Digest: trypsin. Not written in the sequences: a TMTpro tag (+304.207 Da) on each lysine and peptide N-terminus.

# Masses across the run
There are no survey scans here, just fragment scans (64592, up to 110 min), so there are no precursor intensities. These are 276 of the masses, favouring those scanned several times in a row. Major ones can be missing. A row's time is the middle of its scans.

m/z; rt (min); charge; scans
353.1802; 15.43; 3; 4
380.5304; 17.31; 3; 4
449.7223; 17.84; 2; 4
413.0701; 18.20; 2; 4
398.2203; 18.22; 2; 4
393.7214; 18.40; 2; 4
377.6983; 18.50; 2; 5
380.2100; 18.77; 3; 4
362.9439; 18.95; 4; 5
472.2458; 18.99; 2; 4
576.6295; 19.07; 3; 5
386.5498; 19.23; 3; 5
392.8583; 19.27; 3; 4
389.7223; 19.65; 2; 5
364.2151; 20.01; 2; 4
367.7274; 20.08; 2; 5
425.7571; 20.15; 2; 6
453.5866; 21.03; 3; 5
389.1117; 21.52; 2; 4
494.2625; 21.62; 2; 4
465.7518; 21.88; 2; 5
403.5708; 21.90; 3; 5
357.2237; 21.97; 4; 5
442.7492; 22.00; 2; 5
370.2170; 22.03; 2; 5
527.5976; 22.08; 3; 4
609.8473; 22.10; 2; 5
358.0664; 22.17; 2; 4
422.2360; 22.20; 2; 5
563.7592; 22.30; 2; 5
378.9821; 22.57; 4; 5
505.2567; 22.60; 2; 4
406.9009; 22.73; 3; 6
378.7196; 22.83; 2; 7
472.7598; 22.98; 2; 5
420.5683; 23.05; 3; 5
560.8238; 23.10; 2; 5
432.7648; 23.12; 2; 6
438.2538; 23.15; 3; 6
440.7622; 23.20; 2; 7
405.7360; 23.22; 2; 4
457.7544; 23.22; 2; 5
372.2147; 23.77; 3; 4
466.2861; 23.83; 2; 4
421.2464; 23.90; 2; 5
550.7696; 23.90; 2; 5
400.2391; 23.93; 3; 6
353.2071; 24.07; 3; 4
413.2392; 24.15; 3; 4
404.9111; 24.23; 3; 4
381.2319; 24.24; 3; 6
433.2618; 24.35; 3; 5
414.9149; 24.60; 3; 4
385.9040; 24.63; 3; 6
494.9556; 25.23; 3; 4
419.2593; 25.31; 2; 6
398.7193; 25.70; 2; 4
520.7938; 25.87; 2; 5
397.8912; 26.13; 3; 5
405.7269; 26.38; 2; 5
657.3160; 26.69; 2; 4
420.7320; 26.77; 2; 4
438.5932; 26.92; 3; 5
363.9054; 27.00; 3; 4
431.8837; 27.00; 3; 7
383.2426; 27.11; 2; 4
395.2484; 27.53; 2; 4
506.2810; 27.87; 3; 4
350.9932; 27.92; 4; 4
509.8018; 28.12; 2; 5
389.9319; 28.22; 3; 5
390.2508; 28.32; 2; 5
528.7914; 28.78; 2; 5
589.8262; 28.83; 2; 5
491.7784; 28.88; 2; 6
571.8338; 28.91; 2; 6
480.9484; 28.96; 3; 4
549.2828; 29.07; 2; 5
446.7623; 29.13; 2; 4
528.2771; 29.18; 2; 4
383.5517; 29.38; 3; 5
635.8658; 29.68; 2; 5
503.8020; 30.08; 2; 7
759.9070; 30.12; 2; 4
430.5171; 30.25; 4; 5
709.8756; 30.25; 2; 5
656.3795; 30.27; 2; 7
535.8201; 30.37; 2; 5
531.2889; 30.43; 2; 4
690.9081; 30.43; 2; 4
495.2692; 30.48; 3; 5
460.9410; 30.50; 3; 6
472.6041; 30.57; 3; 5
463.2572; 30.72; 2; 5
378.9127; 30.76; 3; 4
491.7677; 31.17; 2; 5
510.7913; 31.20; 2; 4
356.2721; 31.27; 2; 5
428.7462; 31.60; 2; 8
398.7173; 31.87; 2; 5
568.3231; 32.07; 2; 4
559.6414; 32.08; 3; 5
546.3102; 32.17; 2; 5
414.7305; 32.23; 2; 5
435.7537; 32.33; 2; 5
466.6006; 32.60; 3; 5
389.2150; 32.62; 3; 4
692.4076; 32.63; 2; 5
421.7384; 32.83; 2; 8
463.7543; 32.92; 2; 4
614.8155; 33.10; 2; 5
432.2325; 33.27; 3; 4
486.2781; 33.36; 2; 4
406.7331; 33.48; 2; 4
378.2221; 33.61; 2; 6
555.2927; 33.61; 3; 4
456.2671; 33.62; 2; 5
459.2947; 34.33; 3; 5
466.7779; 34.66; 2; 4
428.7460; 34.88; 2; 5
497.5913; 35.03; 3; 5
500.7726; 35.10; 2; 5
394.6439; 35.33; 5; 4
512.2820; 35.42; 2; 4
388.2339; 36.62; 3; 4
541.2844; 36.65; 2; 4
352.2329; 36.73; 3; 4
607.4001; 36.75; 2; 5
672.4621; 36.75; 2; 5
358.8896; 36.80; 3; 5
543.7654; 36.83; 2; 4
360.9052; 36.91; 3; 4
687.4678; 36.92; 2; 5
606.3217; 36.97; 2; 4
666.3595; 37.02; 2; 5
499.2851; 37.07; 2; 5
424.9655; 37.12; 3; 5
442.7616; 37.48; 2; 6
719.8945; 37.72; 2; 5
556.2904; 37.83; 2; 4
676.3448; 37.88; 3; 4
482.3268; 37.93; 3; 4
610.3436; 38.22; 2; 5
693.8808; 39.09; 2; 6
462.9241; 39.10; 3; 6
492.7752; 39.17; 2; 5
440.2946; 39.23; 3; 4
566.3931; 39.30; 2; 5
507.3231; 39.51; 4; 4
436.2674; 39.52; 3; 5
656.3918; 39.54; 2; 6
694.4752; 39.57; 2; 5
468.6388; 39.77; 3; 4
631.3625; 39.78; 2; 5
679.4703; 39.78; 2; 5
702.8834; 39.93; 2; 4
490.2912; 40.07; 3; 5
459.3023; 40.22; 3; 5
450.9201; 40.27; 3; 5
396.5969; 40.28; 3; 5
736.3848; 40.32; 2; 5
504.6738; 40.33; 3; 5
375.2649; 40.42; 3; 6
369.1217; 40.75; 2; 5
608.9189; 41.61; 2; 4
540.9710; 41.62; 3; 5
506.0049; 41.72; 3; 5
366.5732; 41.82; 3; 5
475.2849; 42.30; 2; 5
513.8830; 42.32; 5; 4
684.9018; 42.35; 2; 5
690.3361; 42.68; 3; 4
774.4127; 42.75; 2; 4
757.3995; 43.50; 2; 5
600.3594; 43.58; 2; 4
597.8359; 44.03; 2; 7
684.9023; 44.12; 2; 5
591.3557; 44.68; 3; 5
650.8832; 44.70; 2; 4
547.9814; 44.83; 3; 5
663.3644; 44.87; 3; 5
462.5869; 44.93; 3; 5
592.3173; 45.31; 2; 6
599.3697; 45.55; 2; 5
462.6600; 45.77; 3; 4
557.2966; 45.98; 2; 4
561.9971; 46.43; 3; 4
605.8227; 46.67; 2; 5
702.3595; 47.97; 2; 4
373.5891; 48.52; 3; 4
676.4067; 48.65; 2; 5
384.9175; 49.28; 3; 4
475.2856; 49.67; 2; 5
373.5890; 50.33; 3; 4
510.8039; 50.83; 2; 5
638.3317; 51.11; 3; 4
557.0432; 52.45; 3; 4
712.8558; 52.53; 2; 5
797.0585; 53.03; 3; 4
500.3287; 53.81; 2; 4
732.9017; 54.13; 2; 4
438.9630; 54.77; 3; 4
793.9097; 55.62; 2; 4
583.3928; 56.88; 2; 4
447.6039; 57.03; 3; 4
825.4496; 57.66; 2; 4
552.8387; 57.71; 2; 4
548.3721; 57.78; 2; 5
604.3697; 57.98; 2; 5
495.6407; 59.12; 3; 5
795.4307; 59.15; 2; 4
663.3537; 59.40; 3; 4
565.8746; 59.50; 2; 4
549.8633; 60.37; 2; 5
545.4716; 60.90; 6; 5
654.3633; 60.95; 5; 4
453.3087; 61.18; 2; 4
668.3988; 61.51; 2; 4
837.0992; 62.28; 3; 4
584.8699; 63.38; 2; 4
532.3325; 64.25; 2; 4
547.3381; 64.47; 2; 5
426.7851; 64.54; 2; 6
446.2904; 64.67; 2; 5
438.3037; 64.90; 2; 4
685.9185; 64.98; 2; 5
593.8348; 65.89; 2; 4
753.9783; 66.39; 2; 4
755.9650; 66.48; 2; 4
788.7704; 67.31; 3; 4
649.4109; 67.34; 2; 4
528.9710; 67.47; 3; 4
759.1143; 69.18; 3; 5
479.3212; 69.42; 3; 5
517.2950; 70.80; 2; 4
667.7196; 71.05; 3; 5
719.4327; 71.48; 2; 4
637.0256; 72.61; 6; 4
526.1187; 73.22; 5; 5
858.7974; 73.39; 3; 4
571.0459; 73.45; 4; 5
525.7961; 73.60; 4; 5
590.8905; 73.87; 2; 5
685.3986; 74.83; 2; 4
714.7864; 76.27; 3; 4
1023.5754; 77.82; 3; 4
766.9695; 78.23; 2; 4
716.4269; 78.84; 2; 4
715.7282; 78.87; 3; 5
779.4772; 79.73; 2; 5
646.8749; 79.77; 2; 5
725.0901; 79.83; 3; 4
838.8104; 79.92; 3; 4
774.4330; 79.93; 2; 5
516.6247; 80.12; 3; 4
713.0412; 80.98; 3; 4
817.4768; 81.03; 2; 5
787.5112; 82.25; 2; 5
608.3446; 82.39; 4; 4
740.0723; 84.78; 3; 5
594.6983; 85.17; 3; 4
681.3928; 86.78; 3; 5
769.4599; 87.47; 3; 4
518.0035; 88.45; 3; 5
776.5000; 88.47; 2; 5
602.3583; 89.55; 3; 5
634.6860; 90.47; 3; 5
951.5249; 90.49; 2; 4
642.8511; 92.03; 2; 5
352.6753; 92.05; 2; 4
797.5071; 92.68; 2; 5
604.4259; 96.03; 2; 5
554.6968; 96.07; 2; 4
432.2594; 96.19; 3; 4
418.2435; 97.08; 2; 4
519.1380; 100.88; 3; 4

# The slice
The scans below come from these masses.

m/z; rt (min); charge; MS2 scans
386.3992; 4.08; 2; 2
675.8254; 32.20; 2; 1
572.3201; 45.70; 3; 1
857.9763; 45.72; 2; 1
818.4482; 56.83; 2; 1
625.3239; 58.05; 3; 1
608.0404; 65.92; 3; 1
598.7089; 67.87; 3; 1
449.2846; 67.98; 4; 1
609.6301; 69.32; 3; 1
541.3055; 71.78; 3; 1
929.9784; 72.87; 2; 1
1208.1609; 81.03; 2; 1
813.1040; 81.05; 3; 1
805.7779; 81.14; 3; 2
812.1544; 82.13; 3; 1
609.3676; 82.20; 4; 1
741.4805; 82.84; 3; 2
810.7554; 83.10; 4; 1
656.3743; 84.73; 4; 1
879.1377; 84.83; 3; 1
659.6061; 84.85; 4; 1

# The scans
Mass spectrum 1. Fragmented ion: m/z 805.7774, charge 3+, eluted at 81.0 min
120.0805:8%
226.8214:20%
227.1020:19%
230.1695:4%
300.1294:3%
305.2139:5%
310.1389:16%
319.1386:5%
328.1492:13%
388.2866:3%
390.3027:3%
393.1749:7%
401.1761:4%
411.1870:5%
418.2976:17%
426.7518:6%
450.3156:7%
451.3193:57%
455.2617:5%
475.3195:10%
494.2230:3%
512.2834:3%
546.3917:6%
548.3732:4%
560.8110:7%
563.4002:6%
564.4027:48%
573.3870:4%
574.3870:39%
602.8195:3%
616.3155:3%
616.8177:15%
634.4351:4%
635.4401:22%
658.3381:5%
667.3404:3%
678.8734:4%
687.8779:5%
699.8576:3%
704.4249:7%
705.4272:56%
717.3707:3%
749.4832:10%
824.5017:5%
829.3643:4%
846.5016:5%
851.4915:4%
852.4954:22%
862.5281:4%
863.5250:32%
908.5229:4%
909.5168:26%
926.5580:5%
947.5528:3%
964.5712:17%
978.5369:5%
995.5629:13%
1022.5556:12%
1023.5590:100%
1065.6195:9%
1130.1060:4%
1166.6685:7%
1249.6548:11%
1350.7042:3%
Assigned peaks:
120.08	imm F
227.10	PE internal
300.13	GGNA internal
305.21	tag ion
310.14	PET-H2O internal
319.14	FGN internal
328.15	PET internal
390.30	a1
418.30	b1
451.32	y1
475.32	b2
546.39	a3
564.40	y2
574.39	b3
635.44	y3
687.88	y11-H2O^2+
705.43	b4
749.48	y4
824.50	a5
846.50	y6-NH3
852.50	b5
863.53	y6
909.52	b6
947.55	y7-NH3
964.57	y7
995.56	a7
1023.56	b7
1065.62	y8
1166.67	y9
1249.65	b9
1350.70	b10
Call: IGVMFGNPETTTGGNALK
Chance of being right: 99%
Other candidates: none found

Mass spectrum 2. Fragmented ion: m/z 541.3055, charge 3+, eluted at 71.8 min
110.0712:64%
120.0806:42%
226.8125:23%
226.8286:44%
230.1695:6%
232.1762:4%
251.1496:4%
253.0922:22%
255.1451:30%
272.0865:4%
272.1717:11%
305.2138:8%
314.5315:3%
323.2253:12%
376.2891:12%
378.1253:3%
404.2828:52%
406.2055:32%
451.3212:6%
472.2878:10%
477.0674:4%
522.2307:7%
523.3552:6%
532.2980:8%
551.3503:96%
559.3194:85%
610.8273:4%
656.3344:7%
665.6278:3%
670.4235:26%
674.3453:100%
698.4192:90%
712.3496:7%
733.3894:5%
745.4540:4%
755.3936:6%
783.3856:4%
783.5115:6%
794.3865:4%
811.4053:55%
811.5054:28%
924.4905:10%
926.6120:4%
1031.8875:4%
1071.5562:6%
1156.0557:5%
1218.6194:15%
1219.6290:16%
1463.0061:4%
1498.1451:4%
Assigned peaks:
110.07	imm H
120.08	imm F
251.15	IH internal
253.09	HD internal
255.15	y2-NH3
272.17	y2
305.21	tag ion
376.29	a1
404.28	b1
406.21	y7^2+
472.29	y4
523.36	a2
532.30	b6^2+
551.35	b2
559.32	y5
656.33	y6-H2O
670.42	a3
674.35	y6
698.42	b3
783.51	a4
811.41	y7
811.51	b4
924.49	y8
1071.56	y9
1218.62	y10
1219.63	y10 13C
Call: VFFIHDSSLPR
Chance of being right: 99%
Other candidates: none found

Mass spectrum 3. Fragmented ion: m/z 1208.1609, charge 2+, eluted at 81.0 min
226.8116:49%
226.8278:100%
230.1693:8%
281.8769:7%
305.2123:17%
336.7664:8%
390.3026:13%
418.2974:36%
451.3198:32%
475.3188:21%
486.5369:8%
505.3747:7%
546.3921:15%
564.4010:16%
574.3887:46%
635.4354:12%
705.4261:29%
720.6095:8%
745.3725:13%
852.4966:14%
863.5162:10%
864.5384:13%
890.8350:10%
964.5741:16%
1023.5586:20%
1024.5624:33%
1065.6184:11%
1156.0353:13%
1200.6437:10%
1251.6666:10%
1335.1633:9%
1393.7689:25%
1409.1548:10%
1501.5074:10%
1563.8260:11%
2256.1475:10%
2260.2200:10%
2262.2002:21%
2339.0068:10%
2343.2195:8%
Same neutral mass as scan 1, at another charge and at about the same time. The peaks in common include that scan's b5, b7, y1, y2, y3, y6, y7 and y8.
Assigned peaks:
305.21	tag ion
390.30	a1
418.30	b1
451.32	y1
475.32	b2
546.39	a3
564.40	y2
574.39	b3
635.44	y3
705.43	b4
852.50	b5
863.52	y6
964.57	y7
1023.56	b7
1065.62	y8
1563.83	y13
Call: IGVMFGNPETTTGGNALK
Chance of being right: 99%
Other candidates: none found

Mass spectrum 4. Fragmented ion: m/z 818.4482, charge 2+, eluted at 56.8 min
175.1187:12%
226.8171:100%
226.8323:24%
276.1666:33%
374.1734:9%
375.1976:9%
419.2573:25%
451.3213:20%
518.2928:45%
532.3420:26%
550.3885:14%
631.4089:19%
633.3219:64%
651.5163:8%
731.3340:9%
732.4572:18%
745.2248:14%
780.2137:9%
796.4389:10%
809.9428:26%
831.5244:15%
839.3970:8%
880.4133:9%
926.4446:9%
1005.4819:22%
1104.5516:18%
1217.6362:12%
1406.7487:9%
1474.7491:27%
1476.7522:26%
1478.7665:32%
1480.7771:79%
Assigned peaks:
175.12	y1
276.17	y2
419.26	b1
518.29	y4
532.34	b2
631.41	b3
633.32	y5
732.46	b4
831.52	b5
1005.48	y9
1104.55	y10
1217.64	y11
Call: NIVTVGN[+0.9840]DIETR
Chance of being right: 99%
Other candidates: none found

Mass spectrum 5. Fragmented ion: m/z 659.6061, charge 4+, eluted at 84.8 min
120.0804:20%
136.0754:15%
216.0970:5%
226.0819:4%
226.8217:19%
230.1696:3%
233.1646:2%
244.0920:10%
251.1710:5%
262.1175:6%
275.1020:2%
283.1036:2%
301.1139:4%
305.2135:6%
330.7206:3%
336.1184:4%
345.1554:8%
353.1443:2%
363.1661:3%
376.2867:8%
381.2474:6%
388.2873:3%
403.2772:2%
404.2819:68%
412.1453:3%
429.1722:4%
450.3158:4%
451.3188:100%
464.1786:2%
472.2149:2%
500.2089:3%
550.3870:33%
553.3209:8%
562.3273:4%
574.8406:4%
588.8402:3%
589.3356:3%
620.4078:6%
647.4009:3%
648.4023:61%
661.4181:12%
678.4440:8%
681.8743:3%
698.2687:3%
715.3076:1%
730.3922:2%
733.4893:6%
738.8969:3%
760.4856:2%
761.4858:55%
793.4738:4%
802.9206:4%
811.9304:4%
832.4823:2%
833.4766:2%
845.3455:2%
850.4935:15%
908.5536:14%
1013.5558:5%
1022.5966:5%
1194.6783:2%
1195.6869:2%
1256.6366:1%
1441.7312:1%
Assigned peaks:
120.08	imm F
136.08	imm Y
216.10	NT internal
226.08	NE-H2O internal
244.09	NE internal
262.12	FN internal
301.11	GDQ internal
305.21	tag ion
336.12	YGD internal
345.16	FNT-H2O internal
363.17	FNT internal
376.29	a1
404.28	b1
429.17	GQNE internal
451.32	y1
464.18	NEYG internal
550.39	y2
620.41	a3
648.40	b3
661.42	y3-NH3
678.44	y3
733.49	a4
761.49	b4
793.47	y4
832.48	y5-H2O
850.49	y5
908.55	b5
1013.56	y6
1022.60	b6
1194.68	b8
1195.69	b8 13C
1256.64	y8
1441.73	y10
Call: VPFIFNTAGQNEYGDQVK
Chance of being right: 99%
Other candidates: none found

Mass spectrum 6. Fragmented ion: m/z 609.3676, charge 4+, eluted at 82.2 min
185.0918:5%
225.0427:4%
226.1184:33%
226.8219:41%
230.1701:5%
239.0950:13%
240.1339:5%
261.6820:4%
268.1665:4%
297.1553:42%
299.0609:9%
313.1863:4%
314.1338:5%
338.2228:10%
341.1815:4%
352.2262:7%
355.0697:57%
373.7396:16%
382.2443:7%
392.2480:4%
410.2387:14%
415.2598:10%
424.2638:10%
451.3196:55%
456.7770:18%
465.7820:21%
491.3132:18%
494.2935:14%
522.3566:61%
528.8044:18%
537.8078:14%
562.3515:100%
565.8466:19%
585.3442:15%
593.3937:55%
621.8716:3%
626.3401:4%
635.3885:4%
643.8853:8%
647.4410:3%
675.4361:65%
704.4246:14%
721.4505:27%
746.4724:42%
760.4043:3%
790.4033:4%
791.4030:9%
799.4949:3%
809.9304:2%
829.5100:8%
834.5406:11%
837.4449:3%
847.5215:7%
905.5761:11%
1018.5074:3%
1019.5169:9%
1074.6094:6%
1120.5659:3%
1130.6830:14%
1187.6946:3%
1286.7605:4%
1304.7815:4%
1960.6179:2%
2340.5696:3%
Assigned peaks:
226.12	PQ internal
261.68	y2^2+
297.16	PQA internal
313.19	QAL internal
392.25	b1
410.24	PQAL internal
451.32	y1
491.31	b2
522.36	y2
562.35	b3
565.85	y8^2+
593.39	y3
647.44	a4
675.44	b4
704.42	y4-NH3
721.45	y4
746.47	b5
829.51	b6-H2O
834.54	y5
847.52	b6
905.58	y6
1074.61	b9-H2O
1130.68	y8
1187.69	b10-H2O
1286.76	b11-H2O
1304.78	b11
Call: SVAIATTGSLVPQALQAAK
Chance of being right: 99%
Other candidates: none found

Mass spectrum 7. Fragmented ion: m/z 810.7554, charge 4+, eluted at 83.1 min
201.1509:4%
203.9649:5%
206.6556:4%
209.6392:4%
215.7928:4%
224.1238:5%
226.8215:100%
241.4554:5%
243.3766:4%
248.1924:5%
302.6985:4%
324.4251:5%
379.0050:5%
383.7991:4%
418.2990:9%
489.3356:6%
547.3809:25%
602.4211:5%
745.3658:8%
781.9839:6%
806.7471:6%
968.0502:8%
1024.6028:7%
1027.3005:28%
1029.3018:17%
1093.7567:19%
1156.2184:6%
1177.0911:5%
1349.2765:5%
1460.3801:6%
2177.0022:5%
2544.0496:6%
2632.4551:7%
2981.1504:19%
Assigned peaks:
418.30	b1
489.34	b2
547.38	y4^2+
602.42	b3
781.98	b9^2+
968.05	b12^2+
1024.60	b13^2+
1093.76	y4
Call: LALTNLEAKEENLVPLKK
Chance of being right: 90%
Other candidates: none found

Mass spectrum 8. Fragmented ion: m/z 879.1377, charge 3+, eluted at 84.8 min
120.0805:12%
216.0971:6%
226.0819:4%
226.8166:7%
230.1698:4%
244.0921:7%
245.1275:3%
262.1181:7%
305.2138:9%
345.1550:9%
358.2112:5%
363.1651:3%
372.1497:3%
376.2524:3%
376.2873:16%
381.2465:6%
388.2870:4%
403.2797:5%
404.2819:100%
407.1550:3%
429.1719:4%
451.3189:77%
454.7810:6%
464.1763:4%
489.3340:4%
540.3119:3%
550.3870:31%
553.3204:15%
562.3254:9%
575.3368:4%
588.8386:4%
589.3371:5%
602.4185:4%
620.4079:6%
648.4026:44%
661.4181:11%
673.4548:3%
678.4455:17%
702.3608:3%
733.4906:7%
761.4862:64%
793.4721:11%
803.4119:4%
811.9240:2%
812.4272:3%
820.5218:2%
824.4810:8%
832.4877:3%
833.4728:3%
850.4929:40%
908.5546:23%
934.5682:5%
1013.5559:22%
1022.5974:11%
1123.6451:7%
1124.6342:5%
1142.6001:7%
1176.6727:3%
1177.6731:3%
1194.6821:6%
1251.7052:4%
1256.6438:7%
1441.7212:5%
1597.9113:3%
The same neutral mass as scan 5, in a different charge state and at about the same time. Recurring here: scan 5's y1, y2, y3, y4, y5, y6, y8 and y10.
Assigned peaks:
120.08	imm F
216.10	NT internal
226.08	NE-H2O internal
244.09	NE internal
245.13	PF internal
262.12	FN internal
305.21	tag ion
345.16	FNT-H2O internal
358.21	PFI internal
363.17	FNT internal
372.15	QNE internal
376.29	a1
404.28	b1
407.16	NEY internal
429.17	GQNE internal
451.32	y1
464.18	NEYG internal
550.39	y2
620.41	a3
648.40	b3
661.42	y3-NH3
678.45	y3
733.49	a4
761.49	b4
793.47	y4
832.49	y5-H2O
833.47	y5-NH3
850.49	y5
908.55	b5
1013.56	y6
1022.60	b6
1123.65	b7
1142.60	y7
1176.67	b8-H2O
1177.67	b8-H2O 13C
1194.68	b8
1251.71	b9
1256.64	y8
1441.72	y10
Call: VPFIFNTAGQNEYGDQVK
Chance of being right: 99%
Other candidates: none found
Probably mixed in: ALIAFNPEFK (2+, m/z 879.52): b2 489.33, b3 602.42, b4 673.45, b5 820.52, y4 824.48, b6 934.57

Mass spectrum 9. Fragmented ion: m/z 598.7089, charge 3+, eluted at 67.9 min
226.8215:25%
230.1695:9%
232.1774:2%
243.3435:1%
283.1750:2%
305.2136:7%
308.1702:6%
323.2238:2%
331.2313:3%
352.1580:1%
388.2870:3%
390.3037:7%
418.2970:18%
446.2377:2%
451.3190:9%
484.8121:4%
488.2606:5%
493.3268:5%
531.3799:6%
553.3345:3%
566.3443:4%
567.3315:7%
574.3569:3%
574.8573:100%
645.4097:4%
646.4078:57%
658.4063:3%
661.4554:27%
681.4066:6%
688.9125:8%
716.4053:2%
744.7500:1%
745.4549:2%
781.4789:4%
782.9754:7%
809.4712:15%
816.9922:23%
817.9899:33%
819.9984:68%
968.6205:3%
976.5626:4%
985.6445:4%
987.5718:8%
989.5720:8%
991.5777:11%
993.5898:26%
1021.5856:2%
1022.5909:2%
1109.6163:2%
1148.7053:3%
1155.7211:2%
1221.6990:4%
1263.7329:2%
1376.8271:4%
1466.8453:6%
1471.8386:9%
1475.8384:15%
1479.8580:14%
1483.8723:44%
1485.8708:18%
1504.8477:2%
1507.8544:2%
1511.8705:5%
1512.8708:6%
Assigned peaks:
305.21	tag ion
331.23	y3^2+
390.30	a1
418.30	b1
451.32	y1
484.81	y6-NH3^2+
488.26	YPAR internal
493.33	y6^2+
531.38	b2
566.34	y7-NH3^2+
567.33	b7^2+
574.86	y7^2+
646.41	b3
661.46	y3
688.91	y9^2+
781.48	a4
809.47	b4
968.62	y6-NH3
985.64	y6
1148.71	y7
1263.73	y8
1376.83	y9
Call: ILDYPARPLK
Chance of being right: 99%
Other candidates: none found

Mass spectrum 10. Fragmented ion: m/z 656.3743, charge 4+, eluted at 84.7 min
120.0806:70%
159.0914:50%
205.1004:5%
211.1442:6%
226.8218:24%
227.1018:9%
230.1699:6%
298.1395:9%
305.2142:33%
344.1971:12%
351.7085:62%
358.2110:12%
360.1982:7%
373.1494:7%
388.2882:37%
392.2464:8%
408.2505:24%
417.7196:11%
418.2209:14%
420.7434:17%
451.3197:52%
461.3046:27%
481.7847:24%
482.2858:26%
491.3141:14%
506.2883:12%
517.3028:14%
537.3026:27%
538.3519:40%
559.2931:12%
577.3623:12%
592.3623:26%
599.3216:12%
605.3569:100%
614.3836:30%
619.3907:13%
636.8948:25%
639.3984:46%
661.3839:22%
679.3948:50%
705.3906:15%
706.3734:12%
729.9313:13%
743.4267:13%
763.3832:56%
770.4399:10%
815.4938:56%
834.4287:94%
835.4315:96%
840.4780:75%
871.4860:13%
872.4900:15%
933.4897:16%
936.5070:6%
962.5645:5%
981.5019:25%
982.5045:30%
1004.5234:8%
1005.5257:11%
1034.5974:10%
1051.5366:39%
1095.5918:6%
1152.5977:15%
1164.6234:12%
Assigned peaks:
159.09	imm W
305.21	tag ion
373.15	WAD internal
392.25	b1
420.74	y4^2+
451.32	y1
491.31	b2
592.36	b3
614.38	y2
636.89	y5^2+
661.38	b4-H2O
679.39	b4
729.93	y6^2+
743.43	y3
840.48	y4
936.51	b6
1051.54	b7
1164.62	b8
Call: SVTSWADLWKPEYK
Chance of being right: 99%
Other candidates: none found
Probably mixed in: MTPAEFITMTSK (3+, m/z 655.69): b2 537.30, y2 538.35, y3 639.40, b4 705.39, y4 770.44, y5 871.49, b6 981.50

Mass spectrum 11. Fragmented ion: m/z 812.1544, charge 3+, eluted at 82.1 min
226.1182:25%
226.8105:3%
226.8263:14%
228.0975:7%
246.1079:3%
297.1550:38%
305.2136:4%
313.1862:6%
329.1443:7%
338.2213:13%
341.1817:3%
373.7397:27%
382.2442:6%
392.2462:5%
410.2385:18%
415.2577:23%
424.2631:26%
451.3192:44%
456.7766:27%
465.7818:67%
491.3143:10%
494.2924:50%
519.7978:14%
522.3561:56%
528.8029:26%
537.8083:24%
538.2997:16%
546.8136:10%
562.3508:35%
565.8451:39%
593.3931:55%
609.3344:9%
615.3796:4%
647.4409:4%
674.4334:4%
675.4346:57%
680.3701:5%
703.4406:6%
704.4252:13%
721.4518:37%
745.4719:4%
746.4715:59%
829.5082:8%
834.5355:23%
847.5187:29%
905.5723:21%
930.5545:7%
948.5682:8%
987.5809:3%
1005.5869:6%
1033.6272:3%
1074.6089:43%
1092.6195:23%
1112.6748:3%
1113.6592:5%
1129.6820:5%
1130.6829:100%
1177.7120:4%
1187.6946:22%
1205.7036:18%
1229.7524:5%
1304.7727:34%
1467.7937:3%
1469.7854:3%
Same neutral mass as scan 6, in a different charge state and at about the same time. Shared peaks include scan 6's y1, y2, y3, y4, y5, y6, y8 and y8^2+.
Assigned peaks:
226.12	PQ internal
228.10	TGS-H2O internal
246.11	TGS internal
297.16	PQA internal
305.21	tag ion
313.19	QAL internal
392.25	b1
410.24	PQAL internal
451.32	y1
491.31	b2
522.36	y2
538.30	PQALQ internal
562.35	b3
565.85	y8^2+
593.39	y3
609.33	PQALQA internal
615.38	y9^2+
647.44	a4
675.43	b4
703.44	y4-H2O
704.43	y4-NH3
721.45	y4
746.47	b5
829.51	b6-H2O
834.54	y5
847.52	b6
905.57	y6
930.55	b7-H2O
948.57	b7
987.58	b8-H2O
1005.59	b8
1033.63	y7
1074.61	b9-H2O
1092.62	b9
1113.66	y8-NH3
1130.68	y8
1177.71	a10
1187.69	b10-H2O
1205.70	b10
1229.75	y9
1304.77	b11
Call: SVAIATTGSLVPQALQAAK
Chance of being right: 99%
Other candidates: none found

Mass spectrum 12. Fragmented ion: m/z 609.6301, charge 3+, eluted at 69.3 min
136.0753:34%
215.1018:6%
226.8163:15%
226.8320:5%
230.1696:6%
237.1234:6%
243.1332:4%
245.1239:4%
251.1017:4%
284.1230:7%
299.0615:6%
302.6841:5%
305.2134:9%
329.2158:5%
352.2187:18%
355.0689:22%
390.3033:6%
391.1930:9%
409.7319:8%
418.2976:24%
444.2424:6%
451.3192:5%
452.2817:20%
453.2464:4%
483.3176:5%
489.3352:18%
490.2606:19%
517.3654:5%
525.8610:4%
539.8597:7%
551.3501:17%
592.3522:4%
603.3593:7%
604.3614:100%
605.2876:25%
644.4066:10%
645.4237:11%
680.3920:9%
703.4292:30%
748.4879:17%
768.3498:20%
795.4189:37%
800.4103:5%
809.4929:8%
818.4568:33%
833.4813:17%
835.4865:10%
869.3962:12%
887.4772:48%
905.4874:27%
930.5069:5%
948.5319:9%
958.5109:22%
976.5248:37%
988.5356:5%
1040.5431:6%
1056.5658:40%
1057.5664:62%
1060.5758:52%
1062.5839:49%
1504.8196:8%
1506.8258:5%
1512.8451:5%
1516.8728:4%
Assigned peaks:
136.08	imm Y
237.12	y4-NH3^2+
305.21	tag ion
391.19	y3
452.28	b1
490.26	y4
551.35	b2
605.29	y5
680.39	b3
768.35	y6
795.42	b4
869.40	y7
Call: FVEDYTYDVTDR
Chance of being right: 99%
Other candidates: none found

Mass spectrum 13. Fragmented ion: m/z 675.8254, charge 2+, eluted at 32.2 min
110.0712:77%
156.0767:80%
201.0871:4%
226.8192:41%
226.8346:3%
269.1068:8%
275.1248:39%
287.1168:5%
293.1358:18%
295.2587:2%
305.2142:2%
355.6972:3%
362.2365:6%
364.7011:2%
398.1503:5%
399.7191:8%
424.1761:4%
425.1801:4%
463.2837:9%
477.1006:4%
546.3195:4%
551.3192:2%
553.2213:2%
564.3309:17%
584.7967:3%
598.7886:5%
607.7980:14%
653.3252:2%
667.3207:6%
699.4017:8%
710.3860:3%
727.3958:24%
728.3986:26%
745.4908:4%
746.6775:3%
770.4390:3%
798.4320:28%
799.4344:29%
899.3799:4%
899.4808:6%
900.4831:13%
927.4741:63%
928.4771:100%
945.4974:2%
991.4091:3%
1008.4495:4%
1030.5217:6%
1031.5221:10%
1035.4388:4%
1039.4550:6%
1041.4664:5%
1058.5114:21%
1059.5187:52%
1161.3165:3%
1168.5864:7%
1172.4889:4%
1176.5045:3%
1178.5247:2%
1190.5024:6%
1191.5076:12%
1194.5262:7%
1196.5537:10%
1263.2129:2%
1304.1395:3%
Assigned peaks:
110.07	imm H
156.08	y1
201.09	AE internal
269.11	MH internal
275.12	y2-H2O
293.14	y2
305.21	tag ion
362.24	b1
398.15	EMH internal
424.18	y3
463.28	b2
546.32	b3-H2O
553.22	y4
564.33	b3
699.40	a4
727.40	b4
770.44	a5
798.43	b5
799.43	b5 13C
899.48	a6
927.47	b6
1030.52	a7
1058.51	b7
Call: GTTYAEMHH
Chance of being right: 99%
Other candidates: none found

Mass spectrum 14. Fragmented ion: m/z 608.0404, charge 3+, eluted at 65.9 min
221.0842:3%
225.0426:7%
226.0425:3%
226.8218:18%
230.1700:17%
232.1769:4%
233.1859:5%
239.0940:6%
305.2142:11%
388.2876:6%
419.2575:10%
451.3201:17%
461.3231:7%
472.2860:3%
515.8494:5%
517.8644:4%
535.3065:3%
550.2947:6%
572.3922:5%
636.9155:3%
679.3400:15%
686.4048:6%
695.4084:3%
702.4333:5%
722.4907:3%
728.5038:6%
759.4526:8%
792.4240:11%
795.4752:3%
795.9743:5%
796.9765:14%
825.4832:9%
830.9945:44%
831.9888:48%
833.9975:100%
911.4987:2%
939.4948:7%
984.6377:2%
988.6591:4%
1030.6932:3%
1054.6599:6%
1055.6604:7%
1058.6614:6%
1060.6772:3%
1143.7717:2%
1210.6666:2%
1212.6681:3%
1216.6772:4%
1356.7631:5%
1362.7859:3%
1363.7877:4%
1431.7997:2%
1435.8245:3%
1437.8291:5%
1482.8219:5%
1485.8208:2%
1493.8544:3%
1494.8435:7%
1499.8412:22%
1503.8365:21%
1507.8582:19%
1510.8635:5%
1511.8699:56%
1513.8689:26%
Assigned peaks:
305.21	tag ion
419.26	b1
451.32	y1
515.85	y3^2+
550.29	b2
572.39	y4^2+
636.92	y5^2+
679.34	b3
686.40	b6^2+
702.43	y6^2+
792.42	b4
911.50	a5
939.49	b5
1030.69	y3
1143.77	y4
Call: NMELFKK
Chance of being right: 90%
Other candidates: none found

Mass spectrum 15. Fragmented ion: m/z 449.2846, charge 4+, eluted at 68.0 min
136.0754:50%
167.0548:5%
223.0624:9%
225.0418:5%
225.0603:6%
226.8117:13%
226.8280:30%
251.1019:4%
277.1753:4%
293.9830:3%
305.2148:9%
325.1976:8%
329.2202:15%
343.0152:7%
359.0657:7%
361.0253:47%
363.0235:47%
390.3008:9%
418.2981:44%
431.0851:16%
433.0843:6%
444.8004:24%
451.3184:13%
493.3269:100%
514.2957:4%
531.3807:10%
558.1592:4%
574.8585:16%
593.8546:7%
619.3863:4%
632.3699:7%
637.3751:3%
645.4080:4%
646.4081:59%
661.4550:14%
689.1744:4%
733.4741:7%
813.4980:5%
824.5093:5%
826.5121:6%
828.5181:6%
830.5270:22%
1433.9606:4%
Same neutral mass as scan 9, at another charge and at about the same time. Shared peaks include that scan's b1, b2, b3, y1, y3, y6^2+ and y7^2+.
Assigned peaks:
136.08	imm Y
305.21	tag ion
325.20	PAR internal
329.22	y6^3+
390.30	a1
418.30	b1
444.80	y5^2+
451.32	y1
493.33	y6^2+
531.38	b2
574.86	y7^2+
632.37	y8^2+
646.41	b3
661.46	y3
Call: ILDYPARPLK
Chance of being right: 99%
Other candidates: none found

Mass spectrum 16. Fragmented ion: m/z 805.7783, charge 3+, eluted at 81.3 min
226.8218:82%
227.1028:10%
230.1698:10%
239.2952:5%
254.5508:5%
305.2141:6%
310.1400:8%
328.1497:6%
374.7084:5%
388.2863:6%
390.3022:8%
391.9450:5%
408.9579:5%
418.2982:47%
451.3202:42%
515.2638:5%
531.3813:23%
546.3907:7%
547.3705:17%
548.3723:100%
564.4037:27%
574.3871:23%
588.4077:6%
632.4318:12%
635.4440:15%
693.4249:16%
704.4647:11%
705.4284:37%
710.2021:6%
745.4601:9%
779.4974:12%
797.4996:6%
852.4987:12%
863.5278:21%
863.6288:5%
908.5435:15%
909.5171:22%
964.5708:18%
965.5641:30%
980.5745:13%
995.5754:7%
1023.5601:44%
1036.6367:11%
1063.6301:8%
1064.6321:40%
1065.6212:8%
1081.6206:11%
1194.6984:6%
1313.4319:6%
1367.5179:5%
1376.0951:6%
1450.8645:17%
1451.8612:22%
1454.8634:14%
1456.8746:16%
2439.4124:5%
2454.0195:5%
Same precursor as scan 1 and at about the same time. Recurring here: scan 1's b6, b7, y1, y2, y3, y6, y7 and y8.
Assigned peaks:
305.21	tag ion
310.14	PET-H2O internal
328.15	PET internal
390.30	a1
418.30	b1
451.32	y1
546.39	a3
564.40	y2
574.39	b3
635.44	y3
705.43	b4
852.50	b5
863.53	y6
909.52	b6
964.57	y7
1023.56	b7
1065.62	y8
Call: IGVMFGNPETTTGGNALK
Chance of being right: 99%
Other candidates: none found
Probably mixed in: LITFEGVPK (2+, m/z 806.50): b2 531.38, y2 548.37, b3 632.43, y4 704.46, b4 779.50, b5 908.54, b6 965.56, y6 980.57, b7 1064.63, y7 1081.62, y8 1194.70

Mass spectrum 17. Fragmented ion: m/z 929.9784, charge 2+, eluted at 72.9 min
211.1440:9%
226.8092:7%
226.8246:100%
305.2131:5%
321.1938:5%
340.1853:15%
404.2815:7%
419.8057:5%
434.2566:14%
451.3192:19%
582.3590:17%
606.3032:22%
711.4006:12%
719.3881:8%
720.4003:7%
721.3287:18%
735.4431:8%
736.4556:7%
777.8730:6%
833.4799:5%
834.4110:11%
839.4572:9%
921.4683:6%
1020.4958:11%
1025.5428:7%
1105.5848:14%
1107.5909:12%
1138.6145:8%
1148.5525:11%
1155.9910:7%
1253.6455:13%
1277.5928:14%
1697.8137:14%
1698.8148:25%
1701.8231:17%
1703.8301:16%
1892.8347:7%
Assigned peaks:
305.21	tag ion
434.26	b1
451.32	y1
582.36	y2
606.30	b3
711.40	y3
721.33	b4
834.41	b5
839.46	y4
921.47	prec-NH3^2+
1020.50	b6
1025.54	y5
1138.61	y6
1148.55	b7
1253.65	y7
1277.59	b8
Call: EGN[+0.9840]DLWQEMK
Chance of being right: 99%
Other candidates: none found

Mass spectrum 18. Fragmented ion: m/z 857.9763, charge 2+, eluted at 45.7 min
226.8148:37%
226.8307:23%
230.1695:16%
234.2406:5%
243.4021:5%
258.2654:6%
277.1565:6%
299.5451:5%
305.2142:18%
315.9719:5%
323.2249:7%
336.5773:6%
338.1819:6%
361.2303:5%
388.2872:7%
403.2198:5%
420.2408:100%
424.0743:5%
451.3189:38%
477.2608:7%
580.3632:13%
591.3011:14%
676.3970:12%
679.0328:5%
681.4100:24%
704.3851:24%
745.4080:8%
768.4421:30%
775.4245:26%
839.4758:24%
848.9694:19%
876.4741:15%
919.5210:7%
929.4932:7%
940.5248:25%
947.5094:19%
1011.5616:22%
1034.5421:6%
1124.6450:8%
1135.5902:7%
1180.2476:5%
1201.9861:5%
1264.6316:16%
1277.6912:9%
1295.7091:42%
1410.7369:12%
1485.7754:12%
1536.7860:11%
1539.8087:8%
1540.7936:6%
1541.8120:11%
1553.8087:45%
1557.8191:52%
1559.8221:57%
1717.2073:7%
Assigned peaks:
305.21	tag ion
420.24	b1
451.32	y1
477.26	b2
580.36	y2
591.30	b3
676.40	a4
681.41	y3
704.39	b4
768.44	y4
775.42	b5
839.48	y5
848.97	prec-H2O^2+
876.47	b6
919.52	a7
929.49	b7-H2O
940.52	y6
947.51	b7
1011.56	y7
1034.54	b8
1124.65	y8
1135.59	b9
1264.63	b10
1277.69	y10-H2O
1295.71	y10
Call: N[+0.9840]GNLATASTEK
Chance of being right: 99%
Other candidates: none found

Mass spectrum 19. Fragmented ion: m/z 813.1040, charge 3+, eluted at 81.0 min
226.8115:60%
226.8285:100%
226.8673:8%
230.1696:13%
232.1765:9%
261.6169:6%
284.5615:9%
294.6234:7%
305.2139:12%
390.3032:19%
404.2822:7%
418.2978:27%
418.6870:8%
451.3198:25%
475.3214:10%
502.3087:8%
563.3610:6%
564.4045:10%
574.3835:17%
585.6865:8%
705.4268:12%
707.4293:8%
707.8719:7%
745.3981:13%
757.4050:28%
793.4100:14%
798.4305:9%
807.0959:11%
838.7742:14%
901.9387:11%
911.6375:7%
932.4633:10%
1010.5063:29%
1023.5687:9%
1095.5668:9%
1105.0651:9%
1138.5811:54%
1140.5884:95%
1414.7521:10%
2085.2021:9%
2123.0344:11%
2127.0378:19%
Assigned peaks:
305.21	tag ion
390.30	a1
418.30	b1
451.32	y1
475.32	b2
564.40	y2
574.38	b3
705.43	b4
707.87	y11^2+
793.41	y13^2+
807.10	prec-H2O^3+
932.46	y15^2+
1010.51	y17^2+
1023.57	b7
1414.75	y11
Call: IGVMFGNPETTTGGNALK with a sodium ion in place of a proton (+21.982 Da); the site is not settled
Chance of being right: 40%
Other candidates: something else [60%]

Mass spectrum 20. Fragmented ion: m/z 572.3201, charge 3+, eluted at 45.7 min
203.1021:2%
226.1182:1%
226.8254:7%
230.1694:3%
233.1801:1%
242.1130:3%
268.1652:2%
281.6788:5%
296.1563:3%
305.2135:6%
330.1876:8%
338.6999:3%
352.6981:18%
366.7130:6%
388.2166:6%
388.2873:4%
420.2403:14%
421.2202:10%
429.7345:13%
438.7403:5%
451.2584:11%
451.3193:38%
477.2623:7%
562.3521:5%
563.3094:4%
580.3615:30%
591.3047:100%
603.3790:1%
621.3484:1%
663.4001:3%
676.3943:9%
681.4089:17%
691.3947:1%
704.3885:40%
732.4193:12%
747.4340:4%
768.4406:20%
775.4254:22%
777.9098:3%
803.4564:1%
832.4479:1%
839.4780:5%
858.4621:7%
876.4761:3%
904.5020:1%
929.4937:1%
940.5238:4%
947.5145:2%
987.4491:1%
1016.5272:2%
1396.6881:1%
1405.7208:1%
Same neutral mass as scan 18, in a different charge state and at about the same time. Recurring here: scan 18's b6, b7, y1, y2, y3, y4, y5 and y6.
Assigned peaks:
281.68	y2-H2O^2+
305.21	tag ion
420.24	b1
451.32	y1
477.26	b2
562.35	y2-H2O
563.31	a3
580.36	y2
591.30	b3
663.40	y3-H2O
676.39	a4
681.41	y3
704.39	b4
747.43	a5
768.44	y4
775.43	b5
839.48	y5
858.46	b6-H2O
876.48	b6
929.49	b7-H2O
940.52	y6
947.51	b7
1016.53	b8-H2O
Call: N[+0.9840]GNLATASTEK
Chance of being right: 99%
Other candidates: none found

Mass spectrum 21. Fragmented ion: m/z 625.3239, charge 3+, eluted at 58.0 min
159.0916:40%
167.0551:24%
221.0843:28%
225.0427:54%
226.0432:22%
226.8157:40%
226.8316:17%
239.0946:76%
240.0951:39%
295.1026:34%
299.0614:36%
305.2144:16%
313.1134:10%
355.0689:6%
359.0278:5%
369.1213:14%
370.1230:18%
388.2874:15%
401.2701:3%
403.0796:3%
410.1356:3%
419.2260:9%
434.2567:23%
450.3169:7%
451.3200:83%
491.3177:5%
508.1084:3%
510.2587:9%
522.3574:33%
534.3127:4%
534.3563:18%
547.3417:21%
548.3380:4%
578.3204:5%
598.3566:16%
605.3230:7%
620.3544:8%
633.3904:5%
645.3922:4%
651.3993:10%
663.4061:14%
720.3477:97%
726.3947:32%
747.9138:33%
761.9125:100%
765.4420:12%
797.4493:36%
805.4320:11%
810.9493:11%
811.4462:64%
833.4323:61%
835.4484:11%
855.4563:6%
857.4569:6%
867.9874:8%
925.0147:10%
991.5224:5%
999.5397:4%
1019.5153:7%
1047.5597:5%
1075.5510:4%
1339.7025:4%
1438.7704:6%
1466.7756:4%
Assigned peaks:
159.09	imm W
305.21	tag ion
419.23	y4-H2O^2+
434.26	b1
451.32	y1
534.36	y2-CH4SO
598.36	y2
605.32	b3
720.35	b4
805.43	a5
833.43	b5
855.46	y4
991.52	a6
1019.52	b6
Call: EGNDLWQEM[+15.9949]K
Chance of being right: 99%
Other candidates: none found

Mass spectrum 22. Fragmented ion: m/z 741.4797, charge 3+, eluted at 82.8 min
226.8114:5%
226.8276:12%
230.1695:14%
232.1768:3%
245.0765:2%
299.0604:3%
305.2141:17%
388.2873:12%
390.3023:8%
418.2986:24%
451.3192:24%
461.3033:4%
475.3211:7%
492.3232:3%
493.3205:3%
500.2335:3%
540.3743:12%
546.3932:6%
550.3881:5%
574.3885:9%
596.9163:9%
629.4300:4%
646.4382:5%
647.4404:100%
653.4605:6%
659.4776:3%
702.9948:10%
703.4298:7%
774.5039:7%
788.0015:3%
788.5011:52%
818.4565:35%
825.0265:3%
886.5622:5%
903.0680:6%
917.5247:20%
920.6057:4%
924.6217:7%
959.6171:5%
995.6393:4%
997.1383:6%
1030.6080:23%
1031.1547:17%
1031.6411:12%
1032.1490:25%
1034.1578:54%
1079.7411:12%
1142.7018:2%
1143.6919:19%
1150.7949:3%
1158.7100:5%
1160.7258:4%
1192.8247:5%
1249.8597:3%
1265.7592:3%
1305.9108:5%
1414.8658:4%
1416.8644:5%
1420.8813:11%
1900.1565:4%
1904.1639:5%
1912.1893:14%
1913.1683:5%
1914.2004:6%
Assigned peaks:
245.08	ED internal
305.21	tag ion
390.30	a1
418.30	b1
451.32	y1
475.32	b2
540.37	y4^2+
546.39	a3
550.39	y2
574.39	b3
596.92	y5^2+
629.43	y3-H2O
647.44	y3
653.46	y6^2+
659.48	LLK internal
702.99	y7^2+
703.43	b4
788.50	b9^2+
818.46	b5
825.03	y9^2+
886.56	b11^2+
903.07	y11^2+
917.52	b6
1030.61	b7
1079.74	y4
1143.69	b8
1192.82	y5
1305.91	y6
Call: LGVEDVLLKPVK
Chance of being right: 99%
Other candidates: none found

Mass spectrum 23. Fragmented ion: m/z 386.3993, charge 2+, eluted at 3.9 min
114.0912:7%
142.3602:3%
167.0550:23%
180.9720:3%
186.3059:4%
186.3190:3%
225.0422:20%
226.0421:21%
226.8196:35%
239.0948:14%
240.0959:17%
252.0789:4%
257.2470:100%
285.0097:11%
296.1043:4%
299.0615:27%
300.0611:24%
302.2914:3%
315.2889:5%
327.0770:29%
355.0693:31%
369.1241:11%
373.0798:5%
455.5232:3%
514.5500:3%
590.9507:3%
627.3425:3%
Assigned peaks: none
Call: unknown

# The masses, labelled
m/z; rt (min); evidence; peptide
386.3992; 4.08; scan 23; unknown
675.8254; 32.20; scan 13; GTTYAEMHH
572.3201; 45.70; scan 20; N[+0.9840]GNLATASTEK
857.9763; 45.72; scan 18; N[+0.9840]GNLATASTEK
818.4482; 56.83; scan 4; NIVTVGN[+0.9840]DIETR
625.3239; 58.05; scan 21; EGNDLWQEM[+15.9949]K
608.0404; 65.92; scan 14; NMELFKK
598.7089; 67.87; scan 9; ILDYPARPLK
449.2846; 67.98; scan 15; ILDYPARPLK
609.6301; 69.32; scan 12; FVEDYTYDVTDR
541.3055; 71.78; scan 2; VFFIHDSSLPR
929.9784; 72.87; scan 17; EGN[+0.9840]DLWQEMK
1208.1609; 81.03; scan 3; IGVMFGNPETTTGGNALK
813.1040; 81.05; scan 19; IGVMFGNPETTTGGNALK with a sodium ion in place of a proton (+21.982 Da); the site is not settled (only a guess)
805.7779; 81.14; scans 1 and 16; IGVMFGNPETTTGGNALK
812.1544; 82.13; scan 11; SVAIATTGSLVPQALQAAK
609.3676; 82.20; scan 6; SVAIATTGSLVPQALQAAK
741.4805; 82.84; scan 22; LGVEDVLLKPVK
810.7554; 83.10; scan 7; LALTNLEAKEENLVPLKK
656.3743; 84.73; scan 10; SVTSWADLWKPEYK
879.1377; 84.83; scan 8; VPFIFNTAGQNEYGDQVK
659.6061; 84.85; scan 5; VPFIFNTAGQNEYGDQVK